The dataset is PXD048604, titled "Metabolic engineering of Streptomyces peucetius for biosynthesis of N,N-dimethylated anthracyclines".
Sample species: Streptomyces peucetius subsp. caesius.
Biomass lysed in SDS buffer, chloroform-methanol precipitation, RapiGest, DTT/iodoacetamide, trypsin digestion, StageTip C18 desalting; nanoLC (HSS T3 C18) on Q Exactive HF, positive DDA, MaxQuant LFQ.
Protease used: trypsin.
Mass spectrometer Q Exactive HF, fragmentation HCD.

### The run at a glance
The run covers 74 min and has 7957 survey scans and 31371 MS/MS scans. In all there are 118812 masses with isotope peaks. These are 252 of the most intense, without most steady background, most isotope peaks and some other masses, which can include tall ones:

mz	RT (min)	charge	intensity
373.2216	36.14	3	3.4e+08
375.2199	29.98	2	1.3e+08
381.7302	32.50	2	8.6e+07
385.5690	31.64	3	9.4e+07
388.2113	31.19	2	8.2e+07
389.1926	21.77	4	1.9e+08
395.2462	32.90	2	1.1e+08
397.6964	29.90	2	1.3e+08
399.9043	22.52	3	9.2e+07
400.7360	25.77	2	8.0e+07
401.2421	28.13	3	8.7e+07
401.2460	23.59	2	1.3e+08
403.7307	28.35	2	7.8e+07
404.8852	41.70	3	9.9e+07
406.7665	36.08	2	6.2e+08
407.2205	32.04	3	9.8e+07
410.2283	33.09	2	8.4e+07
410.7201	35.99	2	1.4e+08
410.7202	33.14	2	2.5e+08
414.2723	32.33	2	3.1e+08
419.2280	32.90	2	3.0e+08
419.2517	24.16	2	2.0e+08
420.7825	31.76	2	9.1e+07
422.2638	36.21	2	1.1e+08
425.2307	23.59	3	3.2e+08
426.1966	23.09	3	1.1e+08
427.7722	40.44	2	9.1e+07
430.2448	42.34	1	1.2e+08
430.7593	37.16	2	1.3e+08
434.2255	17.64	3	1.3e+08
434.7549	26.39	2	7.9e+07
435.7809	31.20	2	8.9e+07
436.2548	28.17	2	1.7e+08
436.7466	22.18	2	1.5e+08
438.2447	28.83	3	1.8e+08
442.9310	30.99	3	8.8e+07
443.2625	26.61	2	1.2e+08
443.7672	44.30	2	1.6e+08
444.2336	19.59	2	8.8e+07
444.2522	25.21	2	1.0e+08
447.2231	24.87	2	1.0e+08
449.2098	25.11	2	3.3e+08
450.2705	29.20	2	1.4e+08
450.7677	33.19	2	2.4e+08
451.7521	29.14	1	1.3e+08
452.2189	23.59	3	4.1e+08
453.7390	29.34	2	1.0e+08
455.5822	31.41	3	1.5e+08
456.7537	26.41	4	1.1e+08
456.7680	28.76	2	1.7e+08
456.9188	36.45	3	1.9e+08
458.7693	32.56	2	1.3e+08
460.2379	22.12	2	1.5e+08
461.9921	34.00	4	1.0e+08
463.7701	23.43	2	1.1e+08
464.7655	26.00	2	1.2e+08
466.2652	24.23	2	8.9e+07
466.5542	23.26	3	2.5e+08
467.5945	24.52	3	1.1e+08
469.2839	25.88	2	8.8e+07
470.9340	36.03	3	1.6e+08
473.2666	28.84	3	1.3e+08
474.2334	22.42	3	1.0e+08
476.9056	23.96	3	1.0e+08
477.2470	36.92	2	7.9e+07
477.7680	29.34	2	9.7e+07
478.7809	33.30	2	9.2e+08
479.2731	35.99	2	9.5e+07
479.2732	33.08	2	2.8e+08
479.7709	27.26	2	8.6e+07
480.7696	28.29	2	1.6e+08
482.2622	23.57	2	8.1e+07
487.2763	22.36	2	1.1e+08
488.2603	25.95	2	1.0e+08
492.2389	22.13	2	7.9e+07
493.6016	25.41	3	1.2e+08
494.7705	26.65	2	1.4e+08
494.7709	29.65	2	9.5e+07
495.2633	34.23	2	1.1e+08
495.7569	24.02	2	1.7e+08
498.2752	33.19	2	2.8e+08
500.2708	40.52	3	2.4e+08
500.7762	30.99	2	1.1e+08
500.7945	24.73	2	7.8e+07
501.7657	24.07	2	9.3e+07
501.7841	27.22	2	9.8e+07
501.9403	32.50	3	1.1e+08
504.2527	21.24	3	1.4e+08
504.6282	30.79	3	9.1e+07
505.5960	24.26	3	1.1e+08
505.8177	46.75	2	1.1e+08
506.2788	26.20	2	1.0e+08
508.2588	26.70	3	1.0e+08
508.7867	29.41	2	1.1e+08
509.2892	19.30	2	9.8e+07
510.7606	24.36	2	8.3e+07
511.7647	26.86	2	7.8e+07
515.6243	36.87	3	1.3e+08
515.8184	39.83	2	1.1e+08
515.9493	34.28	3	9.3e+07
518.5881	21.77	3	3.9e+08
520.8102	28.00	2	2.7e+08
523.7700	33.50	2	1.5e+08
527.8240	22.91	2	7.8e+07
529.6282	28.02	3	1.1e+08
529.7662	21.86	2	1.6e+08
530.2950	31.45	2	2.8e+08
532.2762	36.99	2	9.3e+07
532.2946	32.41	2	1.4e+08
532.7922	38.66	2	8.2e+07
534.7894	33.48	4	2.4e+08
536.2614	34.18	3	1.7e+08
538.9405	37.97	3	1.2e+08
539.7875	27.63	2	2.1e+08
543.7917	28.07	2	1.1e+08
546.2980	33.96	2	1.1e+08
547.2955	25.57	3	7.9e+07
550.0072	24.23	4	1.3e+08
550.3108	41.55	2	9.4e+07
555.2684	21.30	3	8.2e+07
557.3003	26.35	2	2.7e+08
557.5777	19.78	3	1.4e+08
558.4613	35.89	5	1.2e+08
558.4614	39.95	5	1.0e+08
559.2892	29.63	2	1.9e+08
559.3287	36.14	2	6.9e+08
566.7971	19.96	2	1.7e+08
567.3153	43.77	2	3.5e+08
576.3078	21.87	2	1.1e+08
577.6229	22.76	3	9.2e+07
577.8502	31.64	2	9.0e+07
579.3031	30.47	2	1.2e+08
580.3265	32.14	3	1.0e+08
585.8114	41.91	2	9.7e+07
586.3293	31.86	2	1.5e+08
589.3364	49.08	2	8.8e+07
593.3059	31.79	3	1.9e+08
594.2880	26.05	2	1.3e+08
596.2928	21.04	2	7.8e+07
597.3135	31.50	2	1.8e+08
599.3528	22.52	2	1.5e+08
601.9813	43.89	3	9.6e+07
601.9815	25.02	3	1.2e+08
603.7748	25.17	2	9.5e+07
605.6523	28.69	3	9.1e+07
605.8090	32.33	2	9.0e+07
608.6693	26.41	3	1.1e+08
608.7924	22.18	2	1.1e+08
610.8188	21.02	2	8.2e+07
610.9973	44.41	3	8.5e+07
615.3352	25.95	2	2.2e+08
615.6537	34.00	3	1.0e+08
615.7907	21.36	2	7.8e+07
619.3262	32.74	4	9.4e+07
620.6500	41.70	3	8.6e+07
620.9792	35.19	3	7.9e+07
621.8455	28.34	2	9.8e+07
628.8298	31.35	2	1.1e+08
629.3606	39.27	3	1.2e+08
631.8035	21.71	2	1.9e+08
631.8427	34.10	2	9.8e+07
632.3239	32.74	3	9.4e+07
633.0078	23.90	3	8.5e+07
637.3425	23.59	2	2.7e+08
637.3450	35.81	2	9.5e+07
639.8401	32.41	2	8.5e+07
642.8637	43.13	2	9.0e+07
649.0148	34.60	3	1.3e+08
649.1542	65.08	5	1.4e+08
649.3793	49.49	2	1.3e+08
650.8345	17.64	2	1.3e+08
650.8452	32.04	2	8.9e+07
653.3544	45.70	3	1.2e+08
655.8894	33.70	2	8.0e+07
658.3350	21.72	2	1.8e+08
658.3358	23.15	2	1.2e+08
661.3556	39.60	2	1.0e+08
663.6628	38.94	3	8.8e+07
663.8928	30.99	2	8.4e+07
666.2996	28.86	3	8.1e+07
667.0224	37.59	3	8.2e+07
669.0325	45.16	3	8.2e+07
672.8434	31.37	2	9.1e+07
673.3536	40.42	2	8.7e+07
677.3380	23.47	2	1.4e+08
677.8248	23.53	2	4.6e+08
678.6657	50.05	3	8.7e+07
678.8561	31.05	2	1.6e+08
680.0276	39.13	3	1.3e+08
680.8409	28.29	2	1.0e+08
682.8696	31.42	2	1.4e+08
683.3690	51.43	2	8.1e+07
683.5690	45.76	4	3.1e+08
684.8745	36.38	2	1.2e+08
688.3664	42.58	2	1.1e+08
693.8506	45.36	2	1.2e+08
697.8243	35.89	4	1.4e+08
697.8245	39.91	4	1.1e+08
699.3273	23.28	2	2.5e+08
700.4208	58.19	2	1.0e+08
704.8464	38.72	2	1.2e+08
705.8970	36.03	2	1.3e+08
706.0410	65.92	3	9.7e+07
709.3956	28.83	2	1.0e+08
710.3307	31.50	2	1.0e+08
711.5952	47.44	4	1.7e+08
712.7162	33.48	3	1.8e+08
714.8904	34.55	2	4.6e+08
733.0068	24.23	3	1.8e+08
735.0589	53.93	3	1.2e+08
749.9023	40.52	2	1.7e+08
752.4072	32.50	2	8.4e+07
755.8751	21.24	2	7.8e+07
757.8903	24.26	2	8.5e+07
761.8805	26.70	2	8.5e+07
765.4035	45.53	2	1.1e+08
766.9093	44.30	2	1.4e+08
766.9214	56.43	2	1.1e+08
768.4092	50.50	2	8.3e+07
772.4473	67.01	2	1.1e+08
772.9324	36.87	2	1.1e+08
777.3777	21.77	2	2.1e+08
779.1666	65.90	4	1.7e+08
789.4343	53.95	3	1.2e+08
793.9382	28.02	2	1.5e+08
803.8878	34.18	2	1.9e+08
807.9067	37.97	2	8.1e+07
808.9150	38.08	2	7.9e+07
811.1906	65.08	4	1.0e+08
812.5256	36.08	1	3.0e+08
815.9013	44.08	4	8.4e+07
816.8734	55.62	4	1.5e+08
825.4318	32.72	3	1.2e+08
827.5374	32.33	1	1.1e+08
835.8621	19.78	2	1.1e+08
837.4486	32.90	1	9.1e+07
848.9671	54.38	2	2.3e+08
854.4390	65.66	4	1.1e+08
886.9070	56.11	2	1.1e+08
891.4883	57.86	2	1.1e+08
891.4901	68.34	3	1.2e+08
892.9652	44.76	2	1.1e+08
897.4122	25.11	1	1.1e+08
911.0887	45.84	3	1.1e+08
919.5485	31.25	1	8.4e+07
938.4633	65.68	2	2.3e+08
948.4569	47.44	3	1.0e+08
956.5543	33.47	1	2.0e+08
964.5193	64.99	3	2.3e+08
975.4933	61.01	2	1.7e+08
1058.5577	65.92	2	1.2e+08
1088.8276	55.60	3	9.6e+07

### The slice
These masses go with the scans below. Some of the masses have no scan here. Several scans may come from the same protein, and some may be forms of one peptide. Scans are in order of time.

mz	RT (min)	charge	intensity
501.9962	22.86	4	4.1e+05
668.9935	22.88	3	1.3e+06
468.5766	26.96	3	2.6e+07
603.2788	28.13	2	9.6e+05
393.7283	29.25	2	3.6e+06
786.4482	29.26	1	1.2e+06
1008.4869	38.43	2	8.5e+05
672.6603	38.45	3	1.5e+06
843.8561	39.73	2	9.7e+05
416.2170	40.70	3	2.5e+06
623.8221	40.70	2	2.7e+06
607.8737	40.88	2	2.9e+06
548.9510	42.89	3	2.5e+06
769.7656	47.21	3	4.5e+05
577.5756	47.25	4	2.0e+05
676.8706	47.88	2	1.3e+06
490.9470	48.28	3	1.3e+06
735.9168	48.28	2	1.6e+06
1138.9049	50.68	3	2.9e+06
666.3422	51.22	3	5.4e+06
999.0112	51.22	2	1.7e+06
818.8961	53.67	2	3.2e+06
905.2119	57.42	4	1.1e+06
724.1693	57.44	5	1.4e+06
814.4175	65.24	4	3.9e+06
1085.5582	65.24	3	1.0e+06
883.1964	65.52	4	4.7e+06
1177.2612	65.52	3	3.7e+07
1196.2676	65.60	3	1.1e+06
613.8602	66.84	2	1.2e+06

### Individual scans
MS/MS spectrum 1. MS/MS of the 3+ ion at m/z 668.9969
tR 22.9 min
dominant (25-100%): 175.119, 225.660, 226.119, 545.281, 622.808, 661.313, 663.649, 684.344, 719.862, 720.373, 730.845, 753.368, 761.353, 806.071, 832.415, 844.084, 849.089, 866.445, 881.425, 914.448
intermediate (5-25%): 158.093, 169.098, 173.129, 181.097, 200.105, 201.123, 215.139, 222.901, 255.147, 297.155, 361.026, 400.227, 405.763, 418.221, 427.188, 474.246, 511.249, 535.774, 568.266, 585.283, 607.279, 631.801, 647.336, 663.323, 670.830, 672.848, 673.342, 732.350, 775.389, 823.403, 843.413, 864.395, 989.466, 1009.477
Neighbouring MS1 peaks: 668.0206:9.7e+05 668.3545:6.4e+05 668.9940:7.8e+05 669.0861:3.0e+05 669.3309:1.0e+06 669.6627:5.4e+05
Shortlist:
- RFNGGEAQRLDTDAGGQGR: 90%
Peak annotations: 175.119 y1+; 474.246 y5+; 545.281 y6+; 761.353 y8+; 989.466 y10+; 418.221 b3+; 661.313 b6+; 732.350 b7+; 622.808 b11++; 673.342 b12++; 730.845 b13++; 823.403 b16++; 158.093 y1-NH3+; 663.323 prec-NH3+++

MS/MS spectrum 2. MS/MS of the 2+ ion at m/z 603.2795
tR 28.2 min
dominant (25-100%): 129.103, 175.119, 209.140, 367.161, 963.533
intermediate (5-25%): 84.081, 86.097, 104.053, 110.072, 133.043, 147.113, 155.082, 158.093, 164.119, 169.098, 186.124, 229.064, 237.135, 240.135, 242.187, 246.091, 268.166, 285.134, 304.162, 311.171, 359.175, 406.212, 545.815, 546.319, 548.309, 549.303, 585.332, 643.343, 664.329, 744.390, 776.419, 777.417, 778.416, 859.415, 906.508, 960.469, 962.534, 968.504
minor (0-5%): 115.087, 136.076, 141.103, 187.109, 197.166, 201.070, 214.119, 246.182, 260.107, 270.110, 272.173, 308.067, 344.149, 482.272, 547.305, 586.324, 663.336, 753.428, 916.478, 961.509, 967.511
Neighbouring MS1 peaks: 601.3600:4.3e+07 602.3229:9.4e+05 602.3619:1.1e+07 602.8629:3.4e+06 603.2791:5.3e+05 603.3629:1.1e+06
Shortlist:
- MNTDTPLEER: 99%
Peak annotations: 175.119 y1+; 304.162 y2+; 643.343 y5+; 744.390 y6+; 859.415 y7+; 960.469 y8+; 246.091 b2+; 158.093 y1-NH3+; 229.064 b2-NH3+; 86.097 imm. L/I; 104.053 imm. M

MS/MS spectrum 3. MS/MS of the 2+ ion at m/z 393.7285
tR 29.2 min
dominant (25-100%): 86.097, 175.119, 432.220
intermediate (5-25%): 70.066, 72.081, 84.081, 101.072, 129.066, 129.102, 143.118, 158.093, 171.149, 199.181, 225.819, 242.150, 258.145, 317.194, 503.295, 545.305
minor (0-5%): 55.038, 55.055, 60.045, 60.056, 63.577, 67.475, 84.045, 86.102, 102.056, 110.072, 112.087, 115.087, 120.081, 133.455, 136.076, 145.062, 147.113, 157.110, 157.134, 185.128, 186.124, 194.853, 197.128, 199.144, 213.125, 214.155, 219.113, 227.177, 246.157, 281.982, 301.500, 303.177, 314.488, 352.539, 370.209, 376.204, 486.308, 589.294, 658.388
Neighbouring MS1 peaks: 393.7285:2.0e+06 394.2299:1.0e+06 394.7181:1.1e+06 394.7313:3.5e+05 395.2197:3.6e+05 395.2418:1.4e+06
Shortlist:
- GALLDAAR: 99%
Peak annotations: 175.119 y1+; 246.157 y2+; 317.194 y3+; 432.220 y4+; 545.305 y5+; 658.388 y6+; 129.066 b2+; 242.150 b3+; 157.110 y1-H2O+; 158.093 y1-NH3+; 101.072 a2+; 214.155 a3+; 157.134 int(AL-CO); 185.128 int(AL); 199.181 int(LL-CO); 227.177 int(LL); 86.097 imm. L/I; 112.087 imm. R-NH3

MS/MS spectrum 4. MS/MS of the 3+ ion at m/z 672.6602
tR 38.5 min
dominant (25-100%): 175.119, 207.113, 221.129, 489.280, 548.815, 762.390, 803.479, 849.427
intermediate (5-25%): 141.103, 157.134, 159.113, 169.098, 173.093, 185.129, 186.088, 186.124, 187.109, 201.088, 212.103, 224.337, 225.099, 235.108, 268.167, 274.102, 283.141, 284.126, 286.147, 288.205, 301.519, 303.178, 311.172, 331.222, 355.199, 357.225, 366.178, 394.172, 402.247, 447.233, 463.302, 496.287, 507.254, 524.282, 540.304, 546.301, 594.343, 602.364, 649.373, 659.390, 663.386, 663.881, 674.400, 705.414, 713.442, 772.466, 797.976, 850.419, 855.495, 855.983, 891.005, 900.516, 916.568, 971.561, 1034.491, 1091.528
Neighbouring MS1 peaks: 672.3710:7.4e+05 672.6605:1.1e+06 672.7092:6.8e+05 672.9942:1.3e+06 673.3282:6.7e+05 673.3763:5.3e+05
Shortlist:
- IATFSNYQGGQSC[Carbamidomethyl]ISVQR: 99%
Peak annotations: 175.119 y1+; 303.178 y2+; 402.247 y3+; 489.280 y4+; 602.364 y5+; 762.390 y6+; 849.427 y7+; 1091.528 y10+; 185.129 b2+; 268.167 b3-H2O+; 157.134 a2+

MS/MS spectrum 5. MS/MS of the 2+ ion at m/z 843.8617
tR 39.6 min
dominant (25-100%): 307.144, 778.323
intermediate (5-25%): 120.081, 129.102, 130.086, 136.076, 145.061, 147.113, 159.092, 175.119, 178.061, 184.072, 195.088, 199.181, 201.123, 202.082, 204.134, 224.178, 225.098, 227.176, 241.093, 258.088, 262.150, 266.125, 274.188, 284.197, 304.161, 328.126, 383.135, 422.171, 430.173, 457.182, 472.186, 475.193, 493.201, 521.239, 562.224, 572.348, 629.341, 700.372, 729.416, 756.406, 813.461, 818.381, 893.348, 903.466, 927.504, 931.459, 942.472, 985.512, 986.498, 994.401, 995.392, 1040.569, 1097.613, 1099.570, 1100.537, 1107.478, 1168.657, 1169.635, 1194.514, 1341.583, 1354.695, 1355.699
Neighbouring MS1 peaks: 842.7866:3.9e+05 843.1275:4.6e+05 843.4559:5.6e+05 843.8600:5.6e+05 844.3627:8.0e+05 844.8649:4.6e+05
Shortlist:
- GGSGSFSLTDPC[Carbamidomethyl]VDC[Carbamidomethyl]K: 99%
Peak annotations: 147.113 y1+; 307.144 y2+; 422.171 y3+; 521.239 y4+; 778.323 y6+; 893.348 y7+; 994.401 y8+; 1107.478 y9+; 1194.514 y10+; 1341.583 y11+; 202.082 b3+; 493.201 b6+; 129.102 y1-H2O+; 130.086 y1-NH3+; 184.072 b3-H2O+; 241.093 b4-H2O+; 328.126 b5-H2O+; 475.193 b6-H2O+; 562.224 b7-H2O+; 145.061 int(GS); 201.123 int(SL); 472.186 int(DPC[Carbamidomethyl]V); 120.081 imm. F

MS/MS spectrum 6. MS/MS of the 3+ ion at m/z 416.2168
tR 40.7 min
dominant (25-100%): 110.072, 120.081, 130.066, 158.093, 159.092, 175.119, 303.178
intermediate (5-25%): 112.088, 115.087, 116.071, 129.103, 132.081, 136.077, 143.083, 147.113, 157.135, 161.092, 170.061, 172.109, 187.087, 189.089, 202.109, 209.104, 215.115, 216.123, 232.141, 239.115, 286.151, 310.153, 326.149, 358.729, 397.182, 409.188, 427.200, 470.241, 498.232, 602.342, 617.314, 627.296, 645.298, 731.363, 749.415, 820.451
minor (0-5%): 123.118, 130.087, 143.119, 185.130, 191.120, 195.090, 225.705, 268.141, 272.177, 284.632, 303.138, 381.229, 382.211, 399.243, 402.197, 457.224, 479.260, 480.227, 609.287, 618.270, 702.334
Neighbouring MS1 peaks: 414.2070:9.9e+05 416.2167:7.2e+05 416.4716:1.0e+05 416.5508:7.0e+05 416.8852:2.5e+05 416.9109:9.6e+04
Shortlist:
- TSTHAFWLAGR: 99%
Peak annotations: 175.119 y1+; 232.141 y2+; 303.178 y3+; 602.342 y5+; 749.415 y6+; 820.451 y7+; 479.260 y8++; 189.089 b2+; 427.200 b4+; 498.232 b5+; 645.298 b6+; 158.093 y1-NH3+; 215.115 y2-NH3+; 286.151 y3-NH3+; 399.243 y4-NH3+; 409.188 b4-H2O+; 480.227 b5-H2O+; 627.296 b6-H2O+; 161.092 a2+; 157.135 int(LA-CO); 185.130 int(LA); 209.104 int(HA); 239.115 int(TH); 310.153 int(THA); 326.149 int(STH); 397.182 int(STHA); 457.224 int(THAF); 110.072 imm. H; 112.088 imm. R-NH3; 120.081 imm. F; 159.092 imm. W

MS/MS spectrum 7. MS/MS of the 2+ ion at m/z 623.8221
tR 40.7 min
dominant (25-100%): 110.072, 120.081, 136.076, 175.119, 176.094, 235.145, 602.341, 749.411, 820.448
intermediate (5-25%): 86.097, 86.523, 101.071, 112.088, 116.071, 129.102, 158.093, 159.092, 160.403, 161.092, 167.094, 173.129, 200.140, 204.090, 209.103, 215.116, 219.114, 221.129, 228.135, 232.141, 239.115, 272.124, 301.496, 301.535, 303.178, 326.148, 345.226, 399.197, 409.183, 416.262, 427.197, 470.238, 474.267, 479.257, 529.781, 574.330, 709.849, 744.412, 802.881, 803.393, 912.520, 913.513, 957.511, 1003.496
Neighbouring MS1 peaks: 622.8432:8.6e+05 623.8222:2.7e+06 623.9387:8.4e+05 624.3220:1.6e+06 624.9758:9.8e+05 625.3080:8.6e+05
The same neutral mass as scan 6, in a different charge state and at about the same time. Shared peaks include that scan's b4+, y1+, y2+, y3+, y5+, y6+, y7+ and y8++.
Shortlist:
- TSTHAFWLAGR: 99%
Peak annotations: 175.119 y1+; 232.141 y2+; 303.178 y3+; 416.262 y4+; 602.341 y5+; 749.411 y6+; 820.448 y7+; 957.511 y8+; 479.257 y8++; 529.781 y9++; 427.197 b4+; 158.093 y1-NH3+; 215.116 y2-NH3+; 272.124 b3-H2O+; 409.183 b4-H2O+; 161.092 a2+; 399.197 a4+; 209.103 int(HA); 219.114 int(AF); 239.115 int(TH); 326.148 int(STH); 86.097 imm. L/I; 110.072 imm. H; 112.088 imm. R-NH3; 120.081 imm. F; 159.092 imm. W

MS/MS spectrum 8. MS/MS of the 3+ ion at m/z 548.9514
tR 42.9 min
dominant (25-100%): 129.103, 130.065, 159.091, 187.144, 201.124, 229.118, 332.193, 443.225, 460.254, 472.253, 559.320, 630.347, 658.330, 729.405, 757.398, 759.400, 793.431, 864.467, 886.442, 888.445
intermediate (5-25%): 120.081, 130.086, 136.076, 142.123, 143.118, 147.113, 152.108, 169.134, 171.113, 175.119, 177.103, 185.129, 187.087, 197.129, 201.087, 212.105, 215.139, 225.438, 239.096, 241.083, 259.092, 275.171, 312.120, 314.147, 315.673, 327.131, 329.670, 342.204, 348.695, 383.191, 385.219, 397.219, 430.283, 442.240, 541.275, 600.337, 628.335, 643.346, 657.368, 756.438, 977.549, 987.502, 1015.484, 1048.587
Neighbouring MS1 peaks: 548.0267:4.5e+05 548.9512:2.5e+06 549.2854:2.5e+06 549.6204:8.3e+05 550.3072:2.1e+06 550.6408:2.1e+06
Shortlist: not identified

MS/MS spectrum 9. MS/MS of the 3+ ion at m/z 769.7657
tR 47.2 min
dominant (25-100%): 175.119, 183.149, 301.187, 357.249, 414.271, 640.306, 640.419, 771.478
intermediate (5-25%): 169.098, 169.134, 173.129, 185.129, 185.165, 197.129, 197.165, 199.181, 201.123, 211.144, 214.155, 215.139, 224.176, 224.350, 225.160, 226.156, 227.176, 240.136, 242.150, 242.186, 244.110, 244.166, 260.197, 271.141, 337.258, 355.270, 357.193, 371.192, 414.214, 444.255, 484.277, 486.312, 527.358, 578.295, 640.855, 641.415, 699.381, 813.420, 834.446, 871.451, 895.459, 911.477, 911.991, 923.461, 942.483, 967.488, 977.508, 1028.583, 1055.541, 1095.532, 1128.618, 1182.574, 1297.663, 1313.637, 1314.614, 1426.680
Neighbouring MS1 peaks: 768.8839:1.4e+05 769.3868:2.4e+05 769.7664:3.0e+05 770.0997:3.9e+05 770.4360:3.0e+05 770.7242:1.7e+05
Shortlist:
- KLIMSGAVLDPERAADPSVPLK: 90%
Peak annotations: 260.197 y2+; 357.249 y3+; 242.186 b2+; 355.270 b3+; 486.312 b4+; 1028.583 b10+; 834.446 b16++; 224.176 b2-H2O+; 225.160 b2-NH3+; 337.258 b3-H2O+; 169.134 b3-H2O++; 640.306 int(PERAAD)

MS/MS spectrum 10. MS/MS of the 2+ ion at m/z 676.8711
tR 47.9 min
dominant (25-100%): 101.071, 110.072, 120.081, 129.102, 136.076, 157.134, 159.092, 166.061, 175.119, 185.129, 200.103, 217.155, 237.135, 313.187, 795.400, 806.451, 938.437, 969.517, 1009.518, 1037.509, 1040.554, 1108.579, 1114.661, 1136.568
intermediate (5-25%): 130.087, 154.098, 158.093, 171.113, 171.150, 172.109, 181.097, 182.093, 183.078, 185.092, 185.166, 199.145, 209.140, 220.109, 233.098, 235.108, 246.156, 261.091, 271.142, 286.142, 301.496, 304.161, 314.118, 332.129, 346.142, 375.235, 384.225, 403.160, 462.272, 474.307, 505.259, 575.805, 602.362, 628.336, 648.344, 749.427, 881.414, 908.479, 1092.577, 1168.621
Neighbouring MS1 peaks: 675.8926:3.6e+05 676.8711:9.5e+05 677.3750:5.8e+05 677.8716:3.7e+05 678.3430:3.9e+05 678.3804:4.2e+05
Shortlist:
- LAQAYGFQVSLR: 99%
Peak annotations: 175.119 y1+; 375.235 y3+; 474.307 y4+; 602.362 y5+; 749.427 y6+; 806.451 y7+; 969.517 y8+; 1040.554 y9+; 1168.621 y10+; 185.129 b2+; 313.187 b3+; 384.225 b4+; 158.093 y1-NH3+; 575.805 y10-H2O++; 157.134 a2+; 271.142 int(AQA); 101.071 imm. Q; 120.081 imm. F; 136.076 imm. Y

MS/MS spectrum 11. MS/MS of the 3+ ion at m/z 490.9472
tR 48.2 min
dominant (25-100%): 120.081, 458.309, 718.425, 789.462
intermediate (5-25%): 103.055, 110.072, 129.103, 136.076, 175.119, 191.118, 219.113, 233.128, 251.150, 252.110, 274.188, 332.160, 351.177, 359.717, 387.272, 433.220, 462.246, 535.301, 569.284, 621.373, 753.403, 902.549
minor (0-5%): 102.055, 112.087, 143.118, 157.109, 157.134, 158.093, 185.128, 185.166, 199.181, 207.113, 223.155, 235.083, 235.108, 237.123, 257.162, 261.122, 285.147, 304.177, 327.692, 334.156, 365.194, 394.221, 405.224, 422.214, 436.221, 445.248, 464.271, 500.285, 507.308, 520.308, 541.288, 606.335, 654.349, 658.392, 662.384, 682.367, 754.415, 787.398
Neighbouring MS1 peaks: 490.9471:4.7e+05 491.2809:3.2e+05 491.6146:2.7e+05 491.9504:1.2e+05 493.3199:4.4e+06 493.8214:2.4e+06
Shortlist:
- FAVNHLAPYALVR: 99%
Peak annotations: 175.119 y1+; 274.188 y2+; 387.272 y3+; 458.309 y4+; 621.373 y5+; 718.425 y6+; 359.717 y6++; 789.462 y7+; 902.549 y8+; 520.308 y9++; 662.384 y12++; 219.113 b2+; 569.284 b5+; 285.147 b5++; 682.367 b6+; 753.403 b7+; 157.109 y1-H2O+; 158.093 y1-NH3+; 257.162 y2-NH3+; 191.118 a2+; 541.288 a5+; 157.134 int(LA-CO); 185.128 int(LA); 207.113 int(YA-CO); 223.155 int(HL-CO); 233.128 int(PY-CO); 235.108 int(YA); 251.150 int(HL); 252.110 int(NH); 261.122 int(PY); 332.160 int(APY); 351.177 int(VNH); 365.194 int(NHL); 422.214 int(AVNH); 445.248 int(LAPY); 110.072 imm. H; 112.087 imm. R-NH3; 120.081 imm. F; 136.076 imm. Y

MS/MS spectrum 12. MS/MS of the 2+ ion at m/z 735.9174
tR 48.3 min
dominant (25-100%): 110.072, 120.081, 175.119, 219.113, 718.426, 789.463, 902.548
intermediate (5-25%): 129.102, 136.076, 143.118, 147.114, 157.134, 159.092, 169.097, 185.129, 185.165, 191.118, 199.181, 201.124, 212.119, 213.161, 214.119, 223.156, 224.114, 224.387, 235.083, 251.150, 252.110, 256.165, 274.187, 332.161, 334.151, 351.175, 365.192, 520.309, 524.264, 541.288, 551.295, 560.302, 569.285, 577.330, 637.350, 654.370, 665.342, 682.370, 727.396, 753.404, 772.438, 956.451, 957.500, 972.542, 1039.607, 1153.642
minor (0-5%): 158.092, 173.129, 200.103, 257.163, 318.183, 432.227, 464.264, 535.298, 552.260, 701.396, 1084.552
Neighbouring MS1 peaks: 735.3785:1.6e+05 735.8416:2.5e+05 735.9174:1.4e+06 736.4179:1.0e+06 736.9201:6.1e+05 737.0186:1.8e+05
The same neutral mass as scan 11, in a different charge state and at about the same time. Shared peaks include that scan's b6+, b7+, y1+, y2+, y6+, y7+, y8+ and y9++.
Shortlist:
- FAVNHLAPYALVR: 99%
Peak annotations: 175.119 y1+; 274.187 y2+; 718.426 y6+; 789.463 y7+; 902.548 y8+; 1039.607 y9+; 520.309 y9++; 1153.642 y10+; 577.330 y10++; 219.113 b2+; 318.183 b3+; 432.227 b4+; 569.285 b5+; 682.370 b6+; 753.404 b7+; 1084.552 b10+; 158.092 y1-NH3+; 257.163 y2-NH3+; 701.396 y6-NH3+; 772.438 y7-NH3+; 552.260 b5-NH3+; 665.342 b6-NH3+; 191.118 a2+; 541.288 a5+; 654.370 a6+; 727.396 prec-NH3++; 157.134 int(LA-CO); 169.097 int(AP); 185.129 int(LA); 185.165 int(LV-CO); 213.161 int(LV); 214.119 int(VN); 223.156 int(HL-CO); 224.114 int(NH-CO); 251.150 int(HL); 252.110 int(NH); 332.161 int(APY); 365.192 int(NHL); 464.264 int(VNHL); 110.072 imm. H; 120.081 imm. F; 136.076 imm. Y

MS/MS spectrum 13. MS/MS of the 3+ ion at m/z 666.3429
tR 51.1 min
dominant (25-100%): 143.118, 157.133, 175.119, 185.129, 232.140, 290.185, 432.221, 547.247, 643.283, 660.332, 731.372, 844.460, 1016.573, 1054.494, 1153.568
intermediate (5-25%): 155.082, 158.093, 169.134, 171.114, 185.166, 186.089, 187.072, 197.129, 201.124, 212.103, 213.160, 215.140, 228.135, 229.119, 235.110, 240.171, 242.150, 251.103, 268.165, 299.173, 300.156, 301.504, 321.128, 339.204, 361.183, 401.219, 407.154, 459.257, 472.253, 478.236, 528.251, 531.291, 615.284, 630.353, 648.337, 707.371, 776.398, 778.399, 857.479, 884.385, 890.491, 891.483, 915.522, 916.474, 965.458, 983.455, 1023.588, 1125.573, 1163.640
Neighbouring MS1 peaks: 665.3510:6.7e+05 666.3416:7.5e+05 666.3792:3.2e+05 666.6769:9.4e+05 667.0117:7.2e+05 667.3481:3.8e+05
Shortlist:
- DYQVHPGSVAVLALDAEGR: 99%
Peak annotations: 175.119 y1+; 232.140 y2+; 361.183 y3+; 432.221 y4+; 547.247 y5+; 660.332 y6+; 731.372 y7+; 844.460 y8+; 407.154 b3+; 643.283 b5+; 884.385 b8+; 983.455 b9+; 1054.494 b10+; 1153.568 b11+; 158.093 y1-NH3+; 251.103 a2+; 615.284 a5+; 1125.573 a11+; 143.118 int(VA-CO); 155.082 int(PG); 157.133 int(LA-CO); 171.114 int(VA); 185.129 int(LA); 185.166 int(VL-CO); 187.072 int(DA); 201.124 int(LD-CO); 213.160 int(VL); 228.135 int(QV); 229.119 int(LD); 300.156 int(ALD)

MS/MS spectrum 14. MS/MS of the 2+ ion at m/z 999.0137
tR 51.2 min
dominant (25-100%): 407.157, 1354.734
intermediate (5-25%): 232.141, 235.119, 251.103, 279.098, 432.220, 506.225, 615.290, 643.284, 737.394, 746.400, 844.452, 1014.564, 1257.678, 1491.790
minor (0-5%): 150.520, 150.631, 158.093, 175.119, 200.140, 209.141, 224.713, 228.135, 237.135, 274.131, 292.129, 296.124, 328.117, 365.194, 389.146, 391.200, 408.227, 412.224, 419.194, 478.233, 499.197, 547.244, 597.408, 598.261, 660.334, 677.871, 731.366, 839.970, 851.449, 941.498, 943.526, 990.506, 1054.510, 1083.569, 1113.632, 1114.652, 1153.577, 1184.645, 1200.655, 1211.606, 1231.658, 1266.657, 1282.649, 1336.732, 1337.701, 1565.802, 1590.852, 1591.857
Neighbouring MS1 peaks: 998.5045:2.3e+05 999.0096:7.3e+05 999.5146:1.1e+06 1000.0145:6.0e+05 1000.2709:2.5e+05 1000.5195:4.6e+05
Same neutral mass as scan 13, at another charge and at about the same time. Recurring here: scan 13's b11+, y1+, y2+, y4+, y5+, y6+, y7+ and y8+.
Shortlist:
- DYQVHPGSVAVLALDAEGR: 99%
Peak annotations: 175.119 y1+; 232.141 y2+; 432.220 y4+; 547.244 y5+; 660.334 y6+; 731.366 y7+; 844.452 y8+; 943.526 y9+; 1014.564 y10+; 1113.632 y11+; 1200.655 y12+; 1257.678 y13+; 1354.734 y14+; 677.871 y14++; 1491.790 y15+; 746.400 y15++; 1590.852 y16+; 941.498 y18++; 279.098 b2+; 407.157 b3+; 506.225 b4+; 643.284 b5+; 1054.510 b10+; 1153.577 b11+; 1266.657 b12+; 1337.701 b13+; 1565.802 b15+; 158.093 y1-NH3+; 1336.732 y14-H2O+; 737.394 y15-H2O++; 851.449 y17-NH3++; 389.146 b3-H2O+; 251.103 a2+; 478.233 a4+; 615.290 a5+; 990.506 prec-NH3++; 200.140 int(QV-CO); 209.141 int(VH-CO); 228.135 int(QV); 235.119 int(HP); 237.135 int(VH); 292.129 int(YQ); 365.194 int(QVH); 391.200 int(YQV); 1591.857 y16+ isotope

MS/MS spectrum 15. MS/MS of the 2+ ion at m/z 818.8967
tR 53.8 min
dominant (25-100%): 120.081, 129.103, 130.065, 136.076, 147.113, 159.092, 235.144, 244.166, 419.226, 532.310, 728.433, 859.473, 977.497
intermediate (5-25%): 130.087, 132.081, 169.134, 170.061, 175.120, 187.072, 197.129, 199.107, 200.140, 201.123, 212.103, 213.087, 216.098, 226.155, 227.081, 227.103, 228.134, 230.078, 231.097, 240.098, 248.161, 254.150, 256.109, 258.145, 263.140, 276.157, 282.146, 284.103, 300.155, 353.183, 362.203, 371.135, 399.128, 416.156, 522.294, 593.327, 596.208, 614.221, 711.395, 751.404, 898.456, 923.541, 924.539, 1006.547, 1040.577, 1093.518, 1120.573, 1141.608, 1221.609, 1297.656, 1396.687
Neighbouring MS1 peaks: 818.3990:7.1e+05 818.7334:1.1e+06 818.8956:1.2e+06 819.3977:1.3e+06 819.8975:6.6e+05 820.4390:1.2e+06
Shortlist:
- WGGDTNFMPVIGNTK: 99%
Peak annotations: 147.113 y1+; 248.161 y2+; 362.203 y3+; 419.226 y4+; 532.310 y5+; 728.433 y7+; 859.473 y8+; 1006.547 y9+; 416.156 b4+; 129.103 y1-H2O+; 130.087 y1-NH3+; 614.221 b6-NH3+; 230.078 int(GGD); 120.081 imm. F; 159.092 imm. W

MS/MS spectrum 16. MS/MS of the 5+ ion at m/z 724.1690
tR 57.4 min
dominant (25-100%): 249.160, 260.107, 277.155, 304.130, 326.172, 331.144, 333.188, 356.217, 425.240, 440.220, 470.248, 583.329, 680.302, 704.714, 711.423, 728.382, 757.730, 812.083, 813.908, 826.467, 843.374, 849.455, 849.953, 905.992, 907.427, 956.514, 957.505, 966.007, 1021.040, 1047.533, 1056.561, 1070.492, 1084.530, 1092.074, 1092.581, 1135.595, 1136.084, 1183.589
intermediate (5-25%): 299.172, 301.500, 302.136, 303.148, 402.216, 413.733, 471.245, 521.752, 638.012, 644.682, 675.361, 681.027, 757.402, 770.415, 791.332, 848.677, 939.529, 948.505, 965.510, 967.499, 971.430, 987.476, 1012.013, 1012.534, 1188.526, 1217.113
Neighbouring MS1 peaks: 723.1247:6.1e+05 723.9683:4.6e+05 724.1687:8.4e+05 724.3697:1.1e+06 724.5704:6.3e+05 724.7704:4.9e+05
Shortlist:
- VQDEAGHGLYLYSAAETLGTSRDELLDKLHTGR as its M+1 isotope: 99%
Peak annotations: 333.188 y3+; 470.248 y4+; 583.329 y5+; 711.423 y6+; 356.217 y6++; 826.467 y7+; 413.733 y7++; 939.529 y8+; 770.415 y13++; 849.455 y15++; 905.992 y16++; 956.514 y17++; 638.012 y17+++; 1021.040 y18++; 681.027 y18+++; 1056.561 y19++; 704.714 y19+++; 1092.074 y20++; 728.382 y20+++; 1135.595 y21++; 757.402 y21+++; 1217.113 y22++; 907.427 b9+; 1070.492 b10+; 1183.589 b11+; 1012.013 y18-H2O++; 1012.534 y18-NH3++; 1047.533 y19-H2O++; 249.160 int(LY-CO); 277.155 int(LY); 302.136 int(AET); 440.220 int(YLY); 471.245 int(DELL); 757.730 y21+++ isotope; 849.953 y15++ isotope; 1092.581 y20++ isotope

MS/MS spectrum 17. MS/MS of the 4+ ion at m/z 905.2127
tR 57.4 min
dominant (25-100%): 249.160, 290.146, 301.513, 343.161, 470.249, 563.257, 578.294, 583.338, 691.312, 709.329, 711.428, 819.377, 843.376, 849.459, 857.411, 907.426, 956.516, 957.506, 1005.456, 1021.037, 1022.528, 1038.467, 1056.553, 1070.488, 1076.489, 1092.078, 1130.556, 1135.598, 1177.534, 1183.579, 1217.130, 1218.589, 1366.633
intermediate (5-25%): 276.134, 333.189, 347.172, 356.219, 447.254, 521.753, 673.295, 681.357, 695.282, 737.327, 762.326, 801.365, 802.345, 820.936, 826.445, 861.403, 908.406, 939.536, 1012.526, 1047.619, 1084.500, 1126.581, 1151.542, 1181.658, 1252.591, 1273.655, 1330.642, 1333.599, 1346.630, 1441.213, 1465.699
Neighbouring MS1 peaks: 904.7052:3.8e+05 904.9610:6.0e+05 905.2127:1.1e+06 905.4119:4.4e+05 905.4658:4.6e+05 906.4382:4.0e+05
Shortlist:
- VQDEAGHGLYLYSAAETLGTSRDELLDKLHTGR as its M+2 isotope: 99%
Peak annotations: 333.189 y3+; 470.249 y4+; 583.338 y5+; 711.428 y6+; 356.219 y6++; 826.445 y7+; 939.536 y8+; 1181.658 y10+; 820.936 y14++; 849.459 y15++; 956.516 y17++; 1021.037 y18++; 1056.553 y19++; 1092.078 y20++; 1135.598 y21++; 1217.130 y22++; 1273.655 y23++; 343.161 b3+; 737.327 b7+; 907.426 b9+; 1070.488 b10+; 1183.579 b11+; 1346.630 b12+; 1012.526 y18-NH3++; 1126.581 y21-H2O++; 1151.542 b22-H2O++; 1330.642 b25-NH3++; 709.329 a7+

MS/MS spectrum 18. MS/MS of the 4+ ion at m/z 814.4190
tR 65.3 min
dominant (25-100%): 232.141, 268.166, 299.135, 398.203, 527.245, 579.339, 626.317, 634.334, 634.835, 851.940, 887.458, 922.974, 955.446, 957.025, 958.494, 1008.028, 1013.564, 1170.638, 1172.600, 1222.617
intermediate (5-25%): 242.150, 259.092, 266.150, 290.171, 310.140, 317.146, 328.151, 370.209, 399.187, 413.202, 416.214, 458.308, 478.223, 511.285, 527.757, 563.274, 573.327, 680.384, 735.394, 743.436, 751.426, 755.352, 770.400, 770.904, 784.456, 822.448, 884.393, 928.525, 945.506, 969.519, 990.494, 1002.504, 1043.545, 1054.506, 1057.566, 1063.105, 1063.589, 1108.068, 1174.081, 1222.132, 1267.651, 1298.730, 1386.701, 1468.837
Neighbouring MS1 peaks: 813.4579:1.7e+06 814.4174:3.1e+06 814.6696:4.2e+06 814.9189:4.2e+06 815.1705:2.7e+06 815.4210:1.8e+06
Shortlist:
- VSVPTEAQVEEAVAAAYAVRDEFAATPAHVR: 99%
Peak annotations: 579.339 y5+; 290.171 y5++; 680.384 y6+; 751.426 y7+; 822.448 y8+; 969.519 y9+; 770.400 y14++; 851.940 y15++; 887.458 y16++; 922.974 y17++; 958.494 y18++; 1008.028 y19++; 1043.545 y20++; 1108.068 y21++; 1172.600 y22++; 1222.132 y23++; 990.494 y28+++; 268.166 b3-H2O+; 1222.617 b12-H2O+; 242.150 int(AVA); 259.092 int(EE); 310.140 int(PTE-H2O); 328.151 int(PTE); 399.187 int(PTEA); 527.245 int(PTEAQ); 626.317 int(PTEAQV); 770.904 y14++ isotope

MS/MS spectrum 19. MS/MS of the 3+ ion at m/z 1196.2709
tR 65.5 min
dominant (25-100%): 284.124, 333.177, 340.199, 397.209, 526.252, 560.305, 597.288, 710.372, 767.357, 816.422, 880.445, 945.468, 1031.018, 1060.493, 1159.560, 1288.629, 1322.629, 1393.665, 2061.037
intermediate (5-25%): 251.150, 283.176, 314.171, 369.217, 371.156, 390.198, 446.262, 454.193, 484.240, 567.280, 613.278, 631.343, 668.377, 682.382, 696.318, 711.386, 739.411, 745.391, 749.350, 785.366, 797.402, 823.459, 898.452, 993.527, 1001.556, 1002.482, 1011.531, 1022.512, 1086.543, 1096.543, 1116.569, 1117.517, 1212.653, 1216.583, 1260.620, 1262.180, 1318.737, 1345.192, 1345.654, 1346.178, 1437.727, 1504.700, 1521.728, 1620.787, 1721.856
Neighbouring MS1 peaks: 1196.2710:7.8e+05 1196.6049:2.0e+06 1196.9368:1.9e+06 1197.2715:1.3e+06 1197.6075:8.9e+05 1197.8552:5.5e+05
Shortlist:
- TSPADLEALLGSEIEPGK[Carbamidomethyl]TVQAYVDEANANLGEK: 70%
- anything else: 30%
Peak annotations: 333.177 y3+; 446.262 y4+; 560.305 y5+; 631.343 y6+; 745.391 y7+; 816.422 y8+; 945.468 y9+; 1060.493 y10+; 1159.560 y11+; 1322.629 y12+; 1393.665 y13+; 1521.728 y14+; 1620.787 y15+; 1721.856 y16+; 2061.037 y19+; 1031.018 y19++; 1288.629 y24++; 785.366 b8+; 898.452 b9+; 1011.531 b10+; 1504.700 y14-NH3+; 1022.512 y19-NH3++; 1086.543 y20-H2O++; 454.193 b5-H2O+; 567.280 b6-H2O+; 696.318 b7-H2O+; 767.357 b8-H2O+; 880.445 b9-H2O+; 993.527 b10-H2O+; 284.124 int(PAD); 314.171 int(LEA); 340.199 int(PGK[Carbamidomethyl]); 371.156 int(SPAD); 397.209 int(PADL); 526.252 int(PADLE); 597.288 int(PADLEA); 668.377 int(PGK[Carbamidomethyl]TVQ)

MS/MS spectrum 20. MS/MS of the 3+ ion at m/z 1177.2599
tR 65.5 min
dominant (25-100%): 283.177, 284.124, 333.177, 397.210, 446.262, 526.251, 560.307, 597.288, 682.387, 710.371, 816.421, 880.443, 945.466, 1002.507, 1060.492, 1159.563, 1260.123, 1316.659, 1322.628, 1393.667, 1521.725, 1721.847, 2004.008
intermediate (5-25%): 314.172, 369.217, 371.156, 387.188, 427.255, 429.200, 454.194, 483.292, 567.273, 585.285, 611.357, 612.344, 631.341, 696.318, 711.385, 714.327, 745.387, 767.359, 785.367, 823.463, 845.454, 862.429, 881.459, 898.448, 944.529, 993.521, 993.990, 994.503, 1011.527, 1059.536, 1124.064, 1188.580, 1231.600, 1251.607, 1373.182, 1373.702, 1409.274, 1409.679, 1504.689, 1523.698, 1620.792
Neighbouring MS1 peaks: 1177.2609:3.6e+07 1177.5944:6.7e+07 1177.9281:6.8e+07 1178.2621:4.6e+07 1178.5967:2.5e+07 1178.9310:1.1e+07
Shortlist:
- TSPADLEALLGSEIEPGKTVQAYVDEANANLGEK: 99%
Peak annotations: 333.177 y3+; 446.262 y4+; 560.307 y5+; 631.341 y6+; 745.387 y7+; 816.421 y8+; 945.466 y9+; 1060.492 y10+; 1159.563 y11+; 1322.628 y12+; 1393.667 y13+; 1521.725 y14+; 1620.792 y15+; 1721.847 y16+; 2004.008 y19+; 1002.507 y19++; 1231.600 y23++; 1260.123 y24++; 1316.659 y25++; 1373.182 y26++; 585.285 b6+; 714.327 b7+; 785.367 b8+; 898.448 b9+; 1011.527 b10+; 1504.689 y14-NH3+; 993.990 y19-NH3++; 1251.607 y24-NH3++; 454.194 b5-H2O+; 567.273 b6-H2O+; 696.318 b7-H2O+; 767.359 b8-H2O+; 880.443 b9-H2O+; 993.521 b10-H2O+; 283.177 int(PGK); 284.124 int(PAD); 314.172 int(LEA); 371.156 int(SPAD); 387.188 int(LGSE); 397.210 int(PADL); 427.255 int(LEAL); 429.200 int(ADLE); 483.292 int(PGKTV); 526.251 int(PADLE); 597.288 int(PADLEA)

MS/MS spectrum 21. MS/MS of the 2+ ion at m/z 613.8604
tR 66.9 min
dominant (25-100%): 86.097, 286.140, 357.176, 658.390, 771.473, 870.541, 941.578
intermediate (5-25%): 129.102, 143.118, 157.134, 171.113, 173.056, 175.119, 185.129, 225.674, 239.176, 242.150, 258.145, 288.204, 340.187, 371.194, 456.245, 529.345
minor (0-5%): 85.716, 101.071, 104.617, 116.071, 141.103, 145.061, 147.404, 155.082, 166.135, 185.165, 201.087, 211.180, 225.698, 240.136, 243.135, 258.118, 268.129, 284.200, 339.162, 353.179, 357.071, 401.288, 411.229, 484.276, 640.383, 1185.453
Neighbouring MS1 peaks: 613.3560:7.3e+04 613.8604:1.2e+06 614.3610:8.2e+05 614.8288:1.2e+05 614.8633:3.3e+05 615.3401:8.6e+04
Shortlist:
- DGLAVLEQILR: 99%
Peak annotations: 175.119 y1+; 288.204 y2+; 401.288 y3+; 529.345 y4+; 658.390 y5+; 771.473 y6+; 870.541 y7+; 941.578 y8+; 173.056 b2+; 286.140 b3+; 357.176 b4+; 456.245 b5+; 640.383 y5-H2O+; 268.129 b3-H2O+; 339.162 b4-H2O+; 145.061 a2+; 258.145 a3+; 143.118 int(GL-CO); 157.134 int(LA-CO); 171.113 int(GL); 185.129 int(LA); 242.150 int(QI); 243.135 int(LE); 371.194 int(LEQ); 484.276 int(LEQI); 86.097 imm. L/I; 101.071 imm. Q

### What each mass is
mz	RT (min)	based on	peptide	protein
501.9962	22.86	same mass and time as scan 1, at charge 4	RFNGGEAQRLDTDAGGQGR	Aldehyde dehydrogenase family protein (A0ABY6ICI6)
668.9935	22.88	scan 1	RFNGGEAQRLDTDAGGQGR	Aldehyde dehydrogenase family protein (A0ABY6ICI6)
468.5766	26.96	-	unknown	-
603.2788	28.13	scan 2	MNTDTPLEER	-
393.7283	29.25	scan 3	GALLDAAR	-
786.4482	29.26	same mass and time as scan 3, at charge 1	GALLDAAR	-
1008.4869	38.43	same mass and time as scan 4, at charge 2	IATFSNYQGGQSC[Carbamidomethyl]ISVQR	Aldehyde dehydrogenase family protein (A0ABY6ICI6)
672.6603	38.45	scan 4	IATFSNYQGGQSC[Carbamidomethyl]ISVQR	Aldehyde dehydrogenase family protein (A0ABY6ICI6)
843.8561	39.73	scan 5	GGSGSFSLTDPC[Carbamidomethyl]VDC[Carbamidomethyl]K	dnaJ
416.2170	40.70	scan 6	TSTHAFWLAGR	Aldehyde dehydrogenase family protein (A0ABY6ICI6)
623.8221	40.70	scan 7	TSTHAFWLAGR	Aldehyde dehydrogenase family protein (A0ABY6ICI6)
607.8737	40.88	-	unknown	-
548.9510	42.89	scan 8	unknown	-
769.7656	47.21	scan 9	KLIMSGAVLDPERAADPSVPLK	-
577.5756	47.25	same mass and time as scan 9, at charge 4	KLIMSGAVLDPERAADPSVPLK	-
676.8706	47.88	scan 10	LAQAYGFQVSLR	-
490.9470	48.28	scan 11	FAVNHLAPYALVR	SDR family NAD(P)-dependent oxidoreductase (A0ABY6IIM6)
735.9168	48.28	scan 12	FAVNHLAPYALVR	SDR family NAD(P)-dependent oxidoreductase (A0ABY6IIM6)
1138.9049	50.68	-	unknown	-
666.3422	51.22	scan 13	DYQVHPGSVAVLALDAEGR	-
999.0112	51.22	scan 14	DYQVHPGSVAVLALDAEGR	-
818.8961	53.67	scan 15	WGGDTNFMPVIGNTK	-
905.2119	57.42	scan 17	VQDEAGHGLYLYSAAETLGTSRDELLDKLHTGR as its M+2 isotope	-
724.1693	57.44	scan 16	VQDEAGHGLYLYSAAETLGTSRDELLDKLHTGR as its M+1 isotope	-
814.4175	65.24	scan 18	VSVPTEAQVEEAVAAAYAVRDEFAATPAHVR	Aldehyde dehydrogenase family protein (A0ABY6ICI6)
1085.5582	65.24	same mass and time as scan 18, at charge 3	VSVPTEAQVEEAVAAAYAVRDEFAATPAHVR	Aldehyde dehydrogenase family protein (A0ABY6ICI6)
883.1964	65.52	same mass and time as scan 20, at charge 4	TSPADLEALLGSEIEPGKTVQAYVDEANANLGEK	-
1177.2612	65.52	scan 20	TSPADLEALLGSEIEPGKTVQAYVDEANANLGEK	-
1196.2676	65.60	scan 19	TSPADLEALLGSEIEPGK[Carbamidomethyl]TVQAYVDEANANLGEK (uncertain)	-
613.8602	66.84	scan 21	DGLAVLEQILR	-

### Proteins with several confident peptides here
- Scans 1, 4, 6, 7 and 18: 4 peptides of Aldehyde dehydrogenase family protein (OGH68_26820, A0ABY6ICI6). These scans cover residues 2-12, 34-64, 117-135 and 275-292 of its 481 residues.